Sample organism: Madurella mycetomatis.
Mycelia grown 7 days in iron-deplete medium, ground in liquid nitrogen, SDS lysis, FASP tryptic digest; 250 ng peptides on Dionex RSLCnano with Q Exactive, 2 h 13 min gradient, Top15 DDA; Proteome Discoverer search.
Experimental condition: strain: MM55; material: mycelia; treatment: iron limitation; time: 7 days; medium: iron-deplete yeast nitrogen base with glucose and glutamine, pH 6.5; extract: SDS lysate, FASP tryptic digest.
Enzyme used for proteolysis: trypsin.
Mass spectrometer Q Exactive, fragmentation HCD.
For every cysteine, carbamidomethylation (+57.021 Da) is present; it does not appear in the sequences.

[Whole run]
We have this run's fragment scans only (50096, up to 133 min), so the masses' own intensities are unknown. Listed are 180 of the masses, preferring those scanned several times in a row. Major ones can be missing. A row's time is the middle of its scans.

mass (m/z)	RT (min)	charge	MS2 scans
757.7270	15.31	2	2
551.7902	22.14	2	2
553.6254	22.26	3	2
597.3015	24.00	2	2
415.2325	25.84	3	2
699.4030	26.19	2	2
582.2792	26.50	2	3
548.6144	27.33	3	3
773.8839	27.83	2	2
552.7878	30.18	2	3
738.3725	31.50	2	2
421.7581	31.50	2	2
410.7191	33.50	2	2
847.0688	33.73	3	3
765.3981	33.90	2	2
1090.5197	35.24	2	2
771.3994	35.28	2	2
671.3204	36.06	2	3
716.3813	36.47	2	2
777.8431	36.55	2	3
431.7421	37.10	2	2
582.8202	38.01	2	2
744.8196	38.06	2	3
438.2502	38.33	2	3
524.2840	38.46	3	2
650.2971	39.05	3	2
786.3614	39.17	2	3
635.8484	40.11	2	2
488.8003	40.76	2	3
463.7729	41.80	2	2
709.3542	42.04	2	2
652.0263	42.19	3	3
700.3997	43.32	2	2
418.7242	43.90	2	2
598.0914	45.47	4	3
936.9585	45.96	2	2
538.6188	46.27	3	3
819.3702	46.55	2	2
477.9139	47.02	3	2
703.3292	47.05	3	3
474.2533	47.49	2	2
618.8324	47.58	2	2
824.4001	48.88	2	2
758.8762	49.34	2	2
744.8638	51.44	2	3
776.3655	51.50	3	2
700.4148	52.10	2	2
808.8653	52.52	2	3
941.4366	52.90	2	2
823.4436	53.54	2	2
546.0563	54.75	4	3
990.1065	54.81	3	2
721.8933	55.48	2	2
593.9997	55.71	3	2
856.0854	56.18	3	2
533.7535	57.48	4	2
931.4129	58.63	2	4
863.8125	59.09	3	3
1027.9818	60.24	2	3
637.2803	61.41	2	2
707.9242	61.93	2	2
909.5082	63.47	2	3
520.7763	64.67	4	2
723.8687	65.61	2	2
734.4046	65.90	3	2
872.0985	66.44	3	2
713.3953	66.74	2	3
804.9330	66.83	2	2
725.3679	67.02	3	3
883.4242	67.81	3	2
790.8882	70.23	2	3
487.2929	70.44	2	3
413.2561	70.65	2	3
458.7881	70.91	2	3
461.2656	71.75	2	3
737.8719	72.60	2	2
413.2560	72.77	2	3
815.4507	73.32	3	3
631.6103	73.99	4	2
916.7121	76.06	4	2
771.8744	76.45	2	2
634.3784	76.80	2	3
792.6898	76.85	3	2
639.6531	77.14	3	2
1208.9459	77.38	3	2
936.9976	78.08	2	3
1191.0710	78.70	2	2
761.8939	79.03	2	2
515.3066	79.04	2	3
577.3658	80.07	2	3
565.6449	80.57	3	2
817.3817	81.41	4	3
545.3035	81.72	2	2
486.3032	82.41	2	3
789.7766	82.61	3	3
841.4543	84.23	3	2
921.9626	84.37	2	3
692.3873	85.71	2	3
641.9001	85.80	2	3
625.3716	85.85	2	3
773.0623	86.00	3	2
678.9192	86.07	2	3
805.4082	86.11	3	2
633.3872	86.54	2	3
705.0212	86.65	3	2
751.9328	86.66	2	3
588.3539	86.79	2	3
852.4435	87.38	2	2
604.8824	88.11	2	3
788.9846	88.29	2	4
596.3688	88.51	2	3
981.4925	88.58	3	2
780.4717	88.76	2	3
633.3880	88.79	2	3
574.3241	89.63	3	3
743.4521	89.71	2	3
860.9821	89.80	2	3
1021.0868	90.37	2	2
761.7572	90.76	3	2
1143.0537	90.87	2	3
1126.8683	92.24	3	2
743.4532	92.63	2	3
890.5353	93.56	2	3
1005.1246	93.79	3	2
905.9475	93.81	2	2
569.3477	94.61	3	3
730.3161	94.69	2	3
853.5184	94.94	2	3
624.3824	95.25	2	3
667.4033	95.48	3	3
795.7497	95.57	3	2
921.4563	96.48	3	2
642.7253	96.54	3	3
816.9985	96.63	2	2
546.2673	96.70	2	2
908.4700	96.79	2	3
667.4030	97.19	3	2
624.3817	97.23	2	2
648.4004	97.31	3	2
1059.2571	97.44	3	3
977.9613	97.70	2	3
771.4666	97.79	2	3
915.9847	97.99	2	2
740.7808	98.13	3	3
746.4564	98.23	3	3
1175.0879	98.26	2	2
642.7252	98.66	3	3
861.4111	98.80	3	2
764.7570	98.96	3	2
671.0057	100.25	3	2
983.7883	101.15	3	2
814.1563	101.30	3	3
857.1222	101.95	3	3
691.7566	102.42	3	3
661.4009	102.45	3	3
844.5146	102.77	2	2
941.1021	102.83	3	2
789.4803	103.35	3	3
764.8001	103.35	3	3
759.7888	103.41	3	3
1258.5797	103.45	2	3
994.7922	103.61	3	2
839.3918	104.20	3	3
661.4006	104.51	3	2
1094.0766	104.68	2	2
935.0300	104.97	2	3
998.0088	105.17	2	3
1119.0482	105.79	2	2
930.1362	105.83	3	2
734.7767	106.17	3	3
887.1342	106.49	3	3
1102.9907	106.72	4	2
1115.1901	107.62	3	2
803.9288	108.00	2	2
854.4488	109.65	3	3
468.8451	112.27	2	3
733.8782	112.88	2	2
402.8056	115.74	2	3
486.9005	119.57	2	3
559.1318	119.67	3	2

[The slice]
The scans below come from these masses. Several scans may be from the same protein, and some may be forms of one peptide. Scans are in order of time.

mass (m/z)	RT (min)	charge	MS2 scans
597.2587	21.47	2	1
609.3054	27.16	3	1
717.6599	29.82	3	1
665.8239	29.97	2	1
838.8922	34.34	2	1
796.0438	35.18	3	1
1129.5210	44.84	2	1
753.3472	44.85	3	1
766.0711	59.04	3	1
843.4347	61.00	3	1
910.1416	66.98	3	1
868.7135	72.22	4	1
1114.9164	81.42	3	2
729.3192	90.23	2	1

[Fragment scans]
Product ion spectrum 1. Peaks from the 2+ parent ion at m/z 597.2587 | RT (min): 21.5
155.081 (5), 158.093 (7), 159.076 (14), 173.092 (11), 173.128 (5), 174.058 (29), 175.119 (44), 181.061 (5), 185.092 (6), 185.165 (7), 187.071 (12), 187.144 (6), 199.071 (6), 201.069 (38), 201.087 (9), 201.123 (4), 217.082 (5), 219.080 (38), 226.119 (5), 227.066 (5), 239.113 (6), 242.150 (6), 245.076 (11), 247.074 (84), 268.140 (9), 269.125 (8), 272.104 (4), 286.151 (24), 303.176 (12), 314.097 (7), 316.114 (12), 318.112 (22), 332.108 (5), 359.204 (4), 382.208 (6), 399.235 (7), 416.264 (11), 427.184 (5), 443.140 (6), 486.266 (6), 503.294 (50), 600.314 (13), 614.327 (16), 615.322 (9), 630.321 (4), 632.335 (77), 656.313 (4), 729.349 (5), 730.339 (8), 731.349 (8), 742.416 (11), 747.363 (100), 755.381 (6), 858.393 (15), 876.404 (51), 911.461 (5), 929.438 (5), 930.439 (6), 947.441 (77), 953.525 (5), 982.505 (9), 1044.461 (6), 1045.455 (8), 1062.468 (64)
Putative IDs: {"MDAEDESLQR": "confident, 99%"}
Protein: Rho GDP-dissociation inhibitor (MMYC01_201583, A0A175WCD7)
Fragment assignments: y1 (175.119); y2 (303.176); y3 (416.264); y4 (503.294); y5 (632.335); y6 (747.363); y7 (876.404); y8 (947.441); y9 (1062.468); b2 (247.074); b3 (318.112); y1-NH3 (158.093); y2-NH3 (286.151); y3-NH3 (399.235); y4-NH3 (486.266); y5-H2O (614.327); y6-H2O (729.349); y6-NH3 (730.339); y7-H2O (858.393); y8-H2O (929.438); y9-H2O (1044.461); a2 (219.080); int DA-CO (159.076); int AE-CO (173.092); int SL-CO (173.128); int DA (187.071); int ES-H2O (199.071); int AE (201.087); int SL (201.123); int ES (217.082); int ED-H2O (227.066); int LQ (242.150); int ED (245.076); int DES-H2O (314.097); int DAE (316.114); int DES (332.108)

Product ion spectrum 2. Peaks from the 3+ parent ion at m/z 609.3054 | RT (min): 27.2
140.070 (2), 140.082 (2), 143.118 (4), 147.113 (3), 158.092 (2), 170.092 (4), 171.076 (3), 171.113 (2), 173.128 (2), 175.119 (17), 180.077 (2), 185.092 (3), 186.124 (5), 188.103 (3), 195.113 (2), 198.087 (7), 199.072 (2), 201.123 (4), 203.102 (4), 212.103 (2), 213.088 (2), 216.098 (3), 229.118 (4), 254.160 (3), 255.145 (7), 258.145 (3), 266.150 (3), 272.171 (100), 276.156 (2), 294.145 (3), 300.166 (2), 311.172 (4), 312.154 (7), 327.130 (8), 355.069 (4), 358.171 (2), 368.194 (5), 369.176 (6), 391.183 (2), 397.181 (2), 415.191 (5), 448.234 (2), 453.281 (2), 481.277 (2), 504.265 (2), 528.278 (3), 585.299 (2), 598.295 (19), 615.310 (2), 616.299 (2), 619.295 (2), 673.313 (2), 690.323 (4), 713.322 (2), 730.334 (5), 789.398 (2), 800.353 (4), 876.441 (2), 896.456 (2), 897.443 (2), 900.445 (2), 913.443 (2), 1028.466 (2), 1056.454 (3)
Putative IDs: {"QSLGLGGGKDLSDPNDPR": "probable, 90%"}
Protein: Rho GDP-dissociation inhibitor (MMYC01_201583, A0A175WCD7)
Fragment assignments: y1 (175.119); y2 (272.171); y5 (598.295); y6 (713.322); y7 (800.353); y8 (913.443); y9 (1028.466); b2 (216.098); y1-NH3 (158.092); y2-H2O (254.160); y2-NH3 (255.145); b2-H2O (198.087); b2-NH3 (199.072); b3-H2O (311.172); b3-NH3 (312.154); b4-H2O (368.194); b4-NH3 (369.176); b5-H2O (481.277); b10-NH3 (896.456); b10-H2O^2 (448.234); a2 (188.103); int LG-CO (143.118); int LG (171.113); int SL-CO (173.128); int DP-CO (185.092); int GK (186.124); int SL (201.123); int PN (212.103); int DP (213.088); int DL (229.118); int SLG (258.145); int GGGK (300.166); int DPN (327.130); int GGKD (358.171)

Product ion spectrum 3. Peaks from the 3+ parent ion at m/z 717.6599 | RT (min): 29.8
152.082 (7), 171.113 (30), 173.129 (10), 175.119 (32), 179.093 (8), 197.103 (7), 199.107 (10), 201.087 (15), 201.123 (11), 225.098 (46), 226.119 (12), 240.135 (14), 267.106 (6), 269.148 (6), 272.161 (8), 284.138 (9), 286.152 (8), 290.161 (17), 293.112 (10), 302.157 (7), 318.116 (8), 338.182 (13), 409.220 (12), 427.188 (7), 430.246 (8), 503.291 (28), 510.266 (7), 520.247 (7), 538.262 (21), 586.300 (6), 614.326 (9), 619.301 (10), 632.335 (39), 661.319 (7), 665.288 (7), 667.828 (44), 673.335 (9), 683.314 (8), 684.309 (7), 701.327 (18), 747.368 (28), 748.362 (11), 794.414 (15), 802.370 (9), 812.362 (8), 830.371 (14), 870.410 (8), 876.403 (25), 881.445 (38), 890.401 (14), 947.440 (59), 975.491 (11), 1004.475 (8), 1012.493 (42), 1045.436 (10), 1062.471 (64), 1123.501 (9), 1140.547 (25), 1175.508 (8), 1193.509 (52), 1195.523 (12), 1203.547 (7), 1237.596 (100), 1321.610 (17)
Against scan 1, this peptide measures about 957.46 Da heavier. Shared peaks include that scan's y1, y4, y5, y6, y7, y8 and y9.
Putative IDs: {"HSLAEYEKMDAEDESLQR": "confident, 99%"}
Protein: Rho GDP-dissociation inhibitor (MMYC01_201583, A0A175WCD7)
Fragment assignments: y1 (175.119); y4 (503.291); y5 (632.335); y6 (747.368); y7 (876.403); y8 (947.440); y9 (1062.471); y10 (1193.509); y11 (1321.610); b2 (225.098); b3 (338.182); b4 (409.220); b5 (538.262); b6 (701.327); b7 (830.371); y2-NH3 (286.152); y5-H2O (614.326); y9-NH3 (1045.436); y10-H2O (1175.508); b5-H2O (520.247); b6-H2O (683.314); b7-H2O (812.362); a2 (197.103); a5 (510.266); a6 (673.335); a7 (802.370); int SL-CO (173.129); int AE (201.087); int SL (201.123); int SLA (272.161); int EY (293.112)

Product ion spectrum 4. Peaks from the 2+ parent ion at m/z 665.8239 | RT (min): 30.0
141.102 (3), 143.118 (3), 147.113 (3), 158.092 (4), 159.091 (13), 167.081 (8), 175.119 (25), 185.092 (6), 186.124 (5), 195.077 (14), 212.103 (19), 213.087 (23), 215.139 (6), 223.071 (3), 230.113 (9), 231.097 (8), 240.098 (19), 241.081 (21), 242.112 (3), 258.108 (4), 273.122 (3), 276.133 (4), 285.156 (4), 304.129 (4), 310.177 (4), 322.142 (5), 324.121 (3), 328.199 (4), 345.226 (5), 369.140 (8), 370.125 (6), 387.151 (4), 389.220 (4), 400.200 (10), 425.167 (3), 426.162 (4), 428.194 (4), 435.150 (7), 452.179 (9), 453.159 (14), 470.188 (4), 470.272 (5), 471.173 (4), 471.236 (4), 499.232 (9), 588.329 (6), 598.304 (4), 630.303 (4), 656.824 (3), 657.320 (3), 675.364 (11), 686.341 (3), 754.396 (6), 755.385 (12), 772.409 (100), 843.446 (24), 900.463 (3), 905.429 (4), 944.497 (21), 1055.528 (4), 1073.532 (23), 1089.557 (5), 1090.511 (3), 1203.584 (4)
Putative IDs: {"QEETAPSGWAVR": "confident, 99%"}
Protein: Rho GDP-dissociation inhibitor (MMYC01_201583, A0A175WCD7)
Fragment assignments: y1 (175.119); y3 (345.226); y5 (588.329); y6 (675.364); y7 (772.409); y8 (843.446); y9 (944.497); y10 (1073.532); b2 (258.108); b3 (387.151); y1-NH3 (158.092); y3-NH3 (328.199); y7-H2O (754.396); y7-NH3 (755.385); y10-H2O (1055.528); b2-H2O (240.098); b2-NH3 (241.081); b3-H2O (369.140); b3-NH3 (370.125); b4-H2O (470.188); b4-NH3 (471.173); a2 (230.113); precursor-H2O^2 (656.824); int PS-H2O (167.081); int PS (185.092); int ET-H2O (213.087); int ET (231.097); int PSG (242.112); int PSGW (428.194); int PSGWA (499.232); imm. W (159.091); precursor-H2O^2 M+1 (657.320)

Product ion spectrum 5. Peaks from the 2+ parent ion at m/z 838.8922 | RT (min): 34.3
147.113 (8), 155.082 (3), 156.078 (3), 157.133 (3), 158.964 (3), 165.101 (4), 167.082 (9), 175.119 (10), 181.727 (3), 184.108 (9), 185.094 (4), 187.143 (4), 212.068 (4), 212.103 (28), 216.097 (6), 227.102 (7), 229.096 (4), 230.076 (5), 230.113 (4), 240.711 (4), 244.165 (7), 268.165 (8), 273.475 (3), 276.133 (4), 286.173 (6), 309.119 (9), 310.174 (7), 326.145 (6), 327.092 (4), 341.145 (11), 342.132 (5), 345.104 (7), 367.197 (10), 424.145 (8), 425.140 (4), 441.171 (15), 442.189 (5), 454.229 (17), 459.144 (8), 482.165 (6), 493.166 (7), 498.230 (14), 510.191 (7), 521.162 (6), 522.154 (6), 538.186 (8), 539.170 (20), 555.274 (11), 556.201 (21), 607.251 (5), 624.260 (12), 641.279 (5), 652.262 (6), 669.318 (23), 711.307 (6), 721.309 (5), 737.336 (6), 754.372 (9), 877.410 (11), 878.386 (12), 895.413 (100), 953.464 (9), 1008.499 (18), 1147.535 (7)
Putative IDs: {"PNNDDLLPENTSGYK": "confident, 98%"}
Protein: Rho GDP-dissociation inhibitor (MMYC01_201583, A0A175WCD7)
Fragment assignments: y1 (147.113); y2 (310.174); y3 (367.197); y4 (454.229); y5 (555.274); y6 (669.318); y8 (895.413); y9 (1008.499); b2 (212.103); b3 (326.145); b4 (441.171); b5 (556.201); y8-H2O (877.410); y8-NH3 (878.386); b3-NH3 (309.119); b4-NH3 (424.145); b5-H2O (538.186); b5-NH3 (539.170); b6-NH3 (652.262); a2 (184.108); int NT (216.097); int PE (227.102); int ND (230.076); int PEN (341.145); int NDD (345.104); int PENT (442.189); int NNDD (459.144)

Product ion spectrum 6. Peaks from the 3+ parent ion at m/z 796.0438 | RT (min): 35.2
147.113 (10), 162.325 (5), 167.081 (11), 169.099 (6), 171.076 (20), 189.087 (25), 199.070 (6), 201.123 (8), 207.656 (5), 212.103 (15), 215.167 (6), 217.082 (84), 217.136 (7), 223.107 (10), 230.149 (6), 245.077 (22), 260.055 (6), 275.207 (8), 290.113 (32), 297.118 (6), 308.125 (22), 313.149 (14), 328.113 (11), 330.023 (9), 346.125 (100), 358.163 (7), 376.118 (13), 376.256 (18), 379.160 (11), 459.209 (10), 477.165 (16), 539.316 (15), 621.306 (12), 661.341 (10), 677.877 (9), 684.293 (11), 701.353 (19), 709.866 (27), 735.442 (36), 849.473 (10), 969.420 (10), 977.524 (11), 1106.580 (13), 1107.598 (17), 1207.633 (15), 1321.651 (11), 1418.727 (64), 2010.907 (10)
Putative IDs: {"TDEMIGSYAPNTEQNPVYTKK": "confident, 99%"}
Protein: Rho GDP-dissociation inhibitor (MMYC01_201583, A0A175WCD7)
Fragment assignments: y1 (147.113); y2 (275.207); y3 (376.256); y4 (539.316); y6 (735.442); y7 (849.473); y9 (1106.580); y10 (1207.633); y11^2 (661.341); y12 (1418.727); y12^2 (709.866); b2 (217.082); b3 (346.125); b4 (477.165); y12-NH3^2 (701.353); b2-H2O (199.070); b3-H2O (328.113); a2 (189.087); int AP (169.099); int PN (212.103); int TK (230.149); int DE (245.077); int GSY-H2O (290.113); int GSY (308.125); int PNT (313.149); int DEM (376.118); int GSYA (379.160); int PNTEQN (684.293)

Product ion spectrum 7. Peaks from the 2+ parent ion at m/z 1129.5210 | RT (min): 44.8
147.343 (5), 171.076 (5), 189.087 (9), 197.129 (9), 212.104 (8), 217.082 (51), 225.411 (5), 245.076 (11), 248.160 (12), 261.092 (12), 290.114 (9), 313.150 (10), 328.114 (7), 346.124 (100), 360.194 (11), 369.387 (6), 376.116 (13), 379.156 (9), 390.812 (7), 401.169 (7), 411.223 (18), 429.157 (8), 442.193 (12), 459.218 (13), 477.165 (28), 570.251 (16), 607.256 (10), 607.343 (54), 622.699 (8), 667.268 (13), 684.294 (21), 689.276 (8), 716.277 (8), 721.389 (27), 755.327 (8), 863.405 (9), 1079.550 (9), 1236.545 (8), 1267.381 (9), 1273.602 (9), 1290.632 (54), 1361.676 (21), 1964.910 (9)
Against scan 6, the neutral mass is about 128.08 Da lighter. Shared peaks include scan 6's b2, b3 and b4. Moved by the same mass: that scan's y7 to 721.389 (y6 here), y12 to 1290.632 (y11 here).
Putative IDs: {"TDEMIGSYAPNTEQNPVYTK": "confident, 99%"}
Protein: Rho GDP-dissociation inhibitor (MMYC01_201583, A0A175WCD7)
Fragment assignments: y2 (248.160); y3 (411.223); y5 (607.343); y6 (721.389); y11 (1290.632); y12 (1361.676); b2 (217.082); b3 (346.124); b4 (477.165); y11-NH3 (1273.602); b3-H2O (328.114); a2 (189.087); int PV (197.129); int PN (212.104); int DE (245.076); int EM (261.092); int PNT (313.150); int PVY (360.194); int DEM (376.116); int PNTE (442.193); int PNTEQ (570.251); int PNTEQN (684.294)

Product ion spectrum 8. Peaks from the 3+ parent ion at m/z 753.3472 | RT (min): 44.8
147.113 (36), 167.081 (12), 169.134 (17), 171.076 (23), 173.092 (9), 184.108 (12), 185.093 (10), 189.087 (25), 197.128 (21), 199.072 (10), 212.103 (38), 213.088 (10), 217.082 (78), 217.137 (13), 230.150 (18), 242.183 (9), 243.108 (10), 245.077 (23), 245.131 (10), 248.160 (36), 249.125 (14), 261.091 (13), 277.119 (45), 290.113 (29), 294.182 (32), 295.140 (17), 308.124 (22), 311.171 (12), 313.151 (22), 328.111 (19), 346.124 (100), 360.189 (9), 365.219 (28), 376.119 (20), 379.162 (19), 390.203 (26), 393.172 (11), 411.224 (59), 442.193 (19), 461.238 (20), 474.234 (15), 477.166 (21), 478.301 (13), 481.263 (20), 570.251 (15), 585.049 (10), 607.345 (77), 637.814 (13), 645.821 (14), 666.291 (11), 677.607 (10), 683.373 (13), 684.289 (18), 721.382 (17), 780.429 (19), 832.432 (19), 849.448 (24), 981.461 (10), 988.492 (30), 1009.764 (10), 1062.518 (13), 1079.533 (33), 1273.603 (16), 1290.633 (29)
The same neutral mass as scan 7, in a different charge state and at about the same time. Shared peaks include scan 7's b2, b3, b4, y2, y3, y5, y6 and y11.
Putative IDs: {"TDEMIGSYAPNTEQNPVYTK": "confident, 99%"}
Protein: Rho GDP-dissociation inhibitor (MMYC01_201583, A0A175WCD7)
Fragment assignments: y1 (147.113); y2 (248.160); y3 (411.224); y5 (607.345); y6 (721.382); y7 (849.448); y9 (1079.533); y11 (1290.633); y11^2 (645.821); b2 (217.082); b3 (346.124); b4 (477.166); y2-H2O (230.150); y9-NH3 (1062.518); y11-NH3 (1273.603); b2-H2O (199.072); b3-H2O (328.111); a2 (189.087); int PV-CO (169.134); int PN-CO (184.108); int PV (197.128); int PN (212.103); int MI-CO (217.137); int QN (243.108); int DE (245.077); int MI (245.131); int EM (261.091); int GSY-H2O (290.113); int PNT-H2O (295.140); int GSY (308.124); int NPV (311.171); int PNT (313.151); int PVY (360.189); int DEM (376.119); int GSYA (379.162); int PNTE (442.193); int PVYT (461.238); int NPVY (474.234); int PNTEQ (570.251)

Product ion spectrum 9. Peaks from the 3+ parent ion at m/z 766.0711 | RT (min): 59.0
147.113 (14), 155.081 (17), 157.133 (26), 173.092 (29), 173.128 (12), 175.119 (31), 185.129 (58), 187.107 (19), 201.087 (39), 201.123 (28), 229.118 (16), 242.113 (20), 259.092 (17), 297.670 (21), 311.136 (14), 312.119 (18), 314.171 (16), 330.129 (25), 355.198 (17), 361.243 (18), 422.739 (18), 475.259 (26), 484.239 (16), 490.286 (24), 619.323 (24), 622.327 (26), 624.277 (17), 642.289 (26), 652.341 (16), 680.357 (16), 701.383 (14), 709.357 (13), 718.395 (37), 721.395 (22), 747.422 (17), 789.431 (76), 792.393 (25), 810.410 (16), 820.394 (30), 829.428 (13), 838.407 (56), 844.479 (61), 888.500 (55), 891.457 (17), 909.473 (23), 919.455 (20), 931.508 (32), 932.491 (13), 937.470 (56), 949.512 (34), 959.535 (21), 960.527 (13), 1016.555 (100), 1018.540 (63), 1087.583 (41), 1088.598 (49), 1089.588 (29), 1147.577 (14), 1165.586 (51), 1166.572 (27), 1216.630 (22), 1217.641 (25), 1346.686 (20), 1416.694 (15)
Putative IDs: {"ESPGRDPVVIDLSSPGSLETLK": "confident, 99%"}
Protein: Rho GDP-dissociation inhibitor (MMYC01_201583, A0A175WCD7)
Fragment assignments: y1 (147.113); y3 (361.243); y4 (490.286); y7 (747.422); y8 (844.479); y8^2 (422.739); y9 (931.508); y10 (1018.540); b6 (642.289); b8 (838.407); b9 (937.470); b11 (1165.586); y14-NH3^2 (721.395); b6-H2O (624.277); b8-H2O (820.394); b9-H2O (919.455); b11-H2O (1147.577); a8 (810.410); a9 (909.473); int SPG (242.113); int PGSL (355.198); int PGSLE (484.239); int PGRDPV (622.327)

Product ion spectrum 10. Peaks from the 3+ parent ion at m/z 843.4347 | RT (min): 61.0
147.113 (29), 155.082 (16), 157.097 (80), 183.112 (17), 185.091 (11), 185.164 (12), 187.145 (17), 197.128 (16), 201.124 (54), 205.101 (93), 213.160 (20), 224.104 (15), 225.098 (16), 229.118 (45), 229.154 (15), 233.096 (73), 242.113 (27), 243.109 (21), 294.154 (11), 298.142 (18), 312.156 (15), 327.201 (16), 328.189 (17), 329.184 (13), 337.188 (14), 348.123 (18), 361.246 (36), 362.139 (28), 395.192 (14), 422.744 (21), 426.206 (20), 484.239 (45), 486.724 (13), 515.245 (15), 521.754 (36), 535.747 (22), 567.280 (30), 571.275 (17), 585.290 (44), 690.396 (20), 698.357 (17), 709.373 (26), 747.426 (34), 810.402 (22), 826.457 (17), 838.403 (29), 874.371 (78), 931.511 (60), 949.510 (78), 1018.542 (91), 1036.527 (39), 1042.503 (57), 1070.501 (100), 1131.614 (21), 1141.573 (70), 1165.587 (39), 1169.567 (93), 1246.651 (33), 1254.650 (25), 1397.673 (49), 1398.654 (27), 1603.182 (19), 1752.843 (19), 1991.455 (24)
Relative to scan 9, this peptide measures about 232.09 Da heavier. Shared peaks include that scan's y1, y3, y7, y8^2, y9 and y10. Shifted by that mass: scan 9's b6 to 874.371 (b8 here), b8 to 1070.501 (b10 here), b9 to 1169.567 (b11 here), b11 to 1397.673 (b13 here).
Putative IDs: {"TMESPGRDPVVIDLSSPGSLETLK": "confident, 99%"}
Protein: Rho GDP-dissociation inhibitor (MMYC01_201583, A0A175WCD7)
Fragment assignments: y1 (147.113); y3 (361.246); y6 (690.396); y7 (747.426); y8^2 (422.744); y9 (931.511); y10 (1018.542); y11 (1131.614); y12 (1246.651); b2 (233.096); b3 (362.139); b8 (874.371); b10 (1070.501); b10^2 (535.747); b11 (1169.567); b11^2 (585.290); b13 (1397.673); y6-NH3^2 (337.188); y8-H2O (826.457); a2 (205.101); a10 (1042.503); a11 (1141.573); int PG (155.082); int SP-CO (157.097); int LS-H2O (183.112); int SP (185.091); int VI-CO (185.164); int PV (197.128); int LS (201.124); int VI (213.160); int SPG-H2O (224.104); int ID (229.118); int SPG (242.113); int DPV (312.156); int VID (328.189); int MES (348.123); int PGSLE (484.239)

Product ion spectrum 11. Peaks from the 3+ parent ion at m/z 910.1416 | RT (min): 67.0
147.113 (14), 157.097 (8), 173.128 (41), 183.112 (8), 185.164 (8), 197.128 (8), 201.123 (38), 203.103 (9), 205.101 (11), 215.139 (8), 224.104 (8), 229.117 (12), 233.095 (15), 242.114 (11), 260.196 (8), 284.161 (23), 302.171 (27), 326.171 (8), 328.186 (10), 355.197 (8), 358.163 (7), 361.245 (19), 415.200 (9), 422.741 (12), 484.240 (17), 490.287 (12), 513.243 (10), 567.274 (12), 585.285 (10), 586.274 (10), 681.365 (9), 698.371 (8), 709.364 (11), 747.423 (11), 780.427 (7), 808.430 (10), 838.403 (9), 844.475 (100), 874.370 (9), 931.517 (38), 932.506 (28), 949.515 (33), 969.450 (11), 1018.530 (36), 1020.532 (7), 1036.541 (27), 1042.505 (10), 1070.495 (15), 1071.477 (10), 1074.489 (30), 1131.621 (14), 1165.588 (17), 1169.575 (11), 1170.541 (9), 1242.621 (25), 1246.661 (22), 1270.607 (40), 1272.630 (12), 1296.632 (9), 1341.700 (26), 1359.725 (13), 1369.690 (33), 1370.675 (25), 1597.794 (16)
Against scan 10, the neutral mass is about 200.12 Da heavier. Shared peaks include that scan's y1, y3, y7, y8^2, y9, y10, y11 and y12. Shifted by that mass: that scan's b8 to 1074.489 (b10 here), b10 to 1270.607 (b12 here), b11 to 1369.690 (b13 here), b13 to 1597.794 (b15 here).
Putative IDs: {"SLTMESPGRDPVVIDLSSPGSLETLK": "confident, 99%"}
Protein: Rho GDP-dissociation inhibitor (MMYC01_201583, A0A175WCD7)
Fragment assignments: y1 (147.113); y2 (260.196); y3 (361.245); y4 (490.287); y7 (747.423); y8 (844.475); y8^2 (422.741); y9 (931.517); y10 (1018.530); y11 (1131.621); y12 (1246.661); y13 (1359.725); b2 (201.123); b3 (302.171); b10 (1074.489); b11^2 (586.274); b12 (1270.607); b13 (1369.690); b15 (1597.794); b2-H2O (183.112); b3-H2O (284.161); b4-H2O (415.200); a2 (173.128); a12 (1242.621); int PV (197.128); int TM-CO (205.101); int LT (215.139); int SPG-H2O (224.104); int ID (229.117); int TM (233.095); int SPG (242.114); int VID (328.186); int PGSL (355.197); int PGSLE (484.240); int PGSLET (585.285)

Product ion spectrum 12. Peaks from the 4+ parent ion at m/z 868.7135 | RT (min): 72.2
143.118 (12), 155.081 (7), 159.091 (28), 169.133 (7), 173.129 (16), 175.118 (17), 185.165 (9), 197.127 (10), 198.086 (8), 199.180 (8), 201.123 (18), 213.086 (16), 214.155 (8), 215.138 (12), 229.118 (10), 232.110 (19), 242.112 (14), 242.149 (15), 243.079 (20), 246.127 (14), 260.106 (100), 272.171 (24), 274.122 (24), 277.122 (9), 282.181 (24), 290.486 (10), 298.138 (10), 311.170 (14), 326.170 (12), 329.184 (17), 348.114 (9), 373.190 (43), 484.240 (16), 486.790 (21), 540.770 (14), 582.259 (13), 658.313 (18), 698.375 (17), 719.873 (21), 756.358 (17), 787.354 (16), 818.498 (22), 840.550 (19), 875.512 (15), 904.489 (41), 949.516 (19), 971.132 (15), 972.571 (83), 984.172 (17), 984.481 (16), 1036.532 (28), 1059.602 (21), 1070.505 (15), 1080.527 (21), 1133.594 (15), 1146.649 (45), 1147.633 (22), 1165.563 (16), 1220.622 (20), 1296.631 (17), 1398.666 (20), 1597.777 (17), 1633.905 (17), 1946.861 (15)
Putative IDs: {"VCIIQSLTMESPGRDPVVIDLSSPGSLETLKK selected as M+2": "probable, 90%"}
Protein: Rho GDP-dissociation inhibitor (MMYC01_201583, A0A175WCD7)
Fragment assignments: y7 (818.498); y8 (875.512); y9 (972.571); y9^2 (486.790); y10 (1059.602); b2 (260.106); b3 (373.190); b13-H2O (1398.666); a2 (232.110); int SPG (242.112); int IQS-H2O (311.170); int IQS (329.184); int PGSLE (484.240)

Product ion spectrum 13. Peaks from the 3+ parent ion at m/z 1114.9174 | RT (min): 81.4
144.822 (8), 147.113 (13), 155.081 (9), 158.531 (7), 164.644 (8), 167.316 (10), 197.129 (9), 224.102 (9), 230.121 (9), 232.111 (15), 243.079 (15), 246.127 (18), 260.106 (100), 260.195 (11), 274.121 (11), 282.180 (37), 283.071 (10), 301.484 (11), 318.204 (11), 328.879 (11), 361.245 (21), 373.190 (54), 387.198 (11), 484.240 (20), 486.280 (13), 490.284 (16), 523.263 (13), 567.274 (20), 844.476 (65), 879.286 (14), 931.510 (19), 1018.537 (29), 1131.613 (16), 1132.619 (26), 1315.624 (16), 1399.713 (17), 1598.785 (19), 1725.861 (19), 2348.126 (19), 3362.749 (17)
Putative IDs: {"VCIIQSLTMESPGRDPVVIDLSSPGSLETLK selected as M+1": "probable, 90%"}
Protein: Rho GDP-dissociation inhibitor (MMYC01_201583, A0A175WCD7)
Fragment assignments: y1 (147.113); y2 (260.195); y3 (361.245); y4 (490.284); y8 (844.476); y9 (931.510); y10 (1018.537); y11 (1131.613); b2 (260.106); b3 (373.190); b4 (486.280); a2 (232.111); int PG (155.081); int PV (197.129); int CI-CO (246.127); int CI (274.121); int PGSLE (484.240); int PGRDP (523.263); y11 M+1 (1132.619)

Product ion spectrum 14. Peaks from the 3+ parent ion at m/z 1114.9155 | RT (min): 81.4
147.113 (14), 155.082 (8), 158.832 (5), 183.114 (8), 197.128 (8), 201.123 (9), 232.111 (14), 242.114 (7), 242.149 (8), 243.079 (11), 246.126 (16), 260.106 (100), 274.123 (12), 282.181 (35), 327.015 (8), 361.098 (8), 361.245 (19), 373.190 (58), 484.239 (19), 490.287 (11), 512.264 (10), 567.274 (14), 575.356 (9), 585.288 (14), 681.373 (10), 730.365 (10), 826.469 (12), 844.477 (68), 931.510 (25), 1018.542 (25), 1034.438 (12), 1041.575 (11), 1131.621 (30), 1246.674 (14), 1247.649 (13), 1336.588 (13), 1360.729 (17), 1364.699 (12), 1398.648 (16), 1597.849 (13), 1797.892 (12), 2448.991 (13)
Putative IDs: {"VCIIQSLTMESPGRDPVVIDLSSPGSLETLK selected as M+1": "probable, 90%"}
Protein: Rho GDP-dissociation inhibitor (MMYC01_201583, A0A175WCD7)
Fragment assignments: y1 (147.113); y3 (361.245); y4 (490.287); y8 (844.477); y9 (931.510); y10 (1018.542); y11 (1131.621); y26^2 (1364.699); b2 (260.106); b3 (373.190); y8-H2O (826.469); a2 (232.111); int PG (155.082); int SL-H2O (183.114); int PV (197.128); int SL (201.123); int SPG (242.114); int IQ (242.149); int CI-CO (246.126); int CI (274.123); int PGSLE (484.239); int PGSLET (585.288)

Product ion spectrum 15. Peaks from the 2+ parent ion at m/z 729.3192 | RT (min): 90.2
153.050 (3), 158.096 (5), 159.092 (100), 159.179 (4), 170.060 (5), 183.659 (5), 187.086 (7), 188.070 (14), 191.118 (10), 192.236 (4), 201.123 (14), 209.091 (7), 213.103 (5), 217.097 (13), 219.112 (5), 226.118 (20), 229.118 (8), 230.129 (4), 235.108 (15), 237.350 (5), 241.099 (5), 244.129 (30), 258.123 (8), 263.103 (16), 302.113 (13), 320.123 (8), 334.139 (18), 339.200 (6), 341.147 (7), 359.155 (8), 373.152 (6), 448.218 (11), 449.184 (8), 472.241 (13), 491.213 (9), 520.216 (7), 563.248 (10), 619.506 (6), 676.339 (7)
Putative IDs: {"FDWAFDIDKDW": "confident, 99%"}
Protein: Rho GDP-dissociation inhibitor (MMYC01_201583, A0A175WCD7)
Fragment assignments: y2 (320.123); y3 (448.218); y4 (563.248); y5 (676.339); b2 (263.103); b3 (449.184); b4 (520.216); y1-H2O (187.086); y2-H2O (302.113); a2 (235.108); int AF-CO (191.118); int DI-CO (201.123); int AF (219.112); int DI (229.118); int WA-CO (230.129); int DK (244.129); int WA (258.123); int AFD (334.139); int DKD (359.155); int DWA (373.152); int DIDK (472.241); int FDID (491.213); imm. W (159.092)

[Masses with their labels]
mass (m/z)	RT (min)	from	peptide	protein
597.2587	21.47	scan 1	MDAEDESLQR	Rho GDP-dissociation inhibitor (A0A175WCD7)
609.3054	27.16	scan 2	QSLGLGGGKDLSDPNDPR	Rho GDP-dissociation inhibitor (A0A175WCD7)
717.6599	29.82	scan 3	HSLAEYEKMDAEDESLQR	Rho GDP-dissociation inhibitor (A0A175WCD7)
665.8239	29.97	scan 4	QEETAPSGWAVR	Rho GDP-dissociation inhibitor (A0A175WCD7)
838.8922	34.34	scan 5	PNNDDLLPENTSGYK	Rho GDP-dissociation inhibitor (A0A175WCD7)
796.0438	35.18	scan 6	TDEMIGSYAPNTEQNPVYTKK	Rho GDP-dissociation inhibitor (A0A175WCD7)
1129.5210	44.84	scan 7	TDEMIGSYAPNTEQNPVYTK	Rho GDP-dissociation inhibitor (A0A175WCD7)
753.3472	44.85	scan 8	TDEMIGSYAPNTEQNPVYTK	Rho GDP-dissociation inhibitor (A0A175WCD7)
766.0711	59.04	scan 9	ESPGRDPVVIDLSSPGSLETLK	Rho GDP-dissociation inhibitor (A0A175WCD7)
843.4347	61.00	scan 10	TMESPGRDPVVIDLSSPGSLETLK	Rho GDP-dissociation inhibitor (A0A175WCD7)
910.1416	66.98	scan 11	SLTMESPGRDPVVIDLSSPGSLETLK	Rho GDP-dissociation inhibitor (A0A175WCD7)
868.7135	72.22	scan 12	VCIIQSLTMESPGRDPVVIDLSSPGSLETLKK selected as M+2	Rho GDP-dissociation inhibitor (A0A175WCD7)
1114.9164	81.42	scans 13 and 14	VCIIQSLTMESPGRDPVVIDLSSPGSLETLK selected as M+1	Rho GDP-dissociation inhibitor (A0A175WCD7)
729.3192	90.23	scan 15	FDWAFDIDKDW	Rho GDP-dissociation inhibitor (A0A175WCD7)

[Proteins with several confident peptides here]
- Scans 1, 2, 3, 4, 5, 6, 7, 8, 9, 10, 11, 12, 13, 14 and 15: 13 peptides of Rho GDP-dissociation inhibitor (MMYC01_201583, A0A175WCD7). These scans cover residues 3-17, 23-40, 43-92, 137-157, 159-170 and 190-200 of its 200 residues.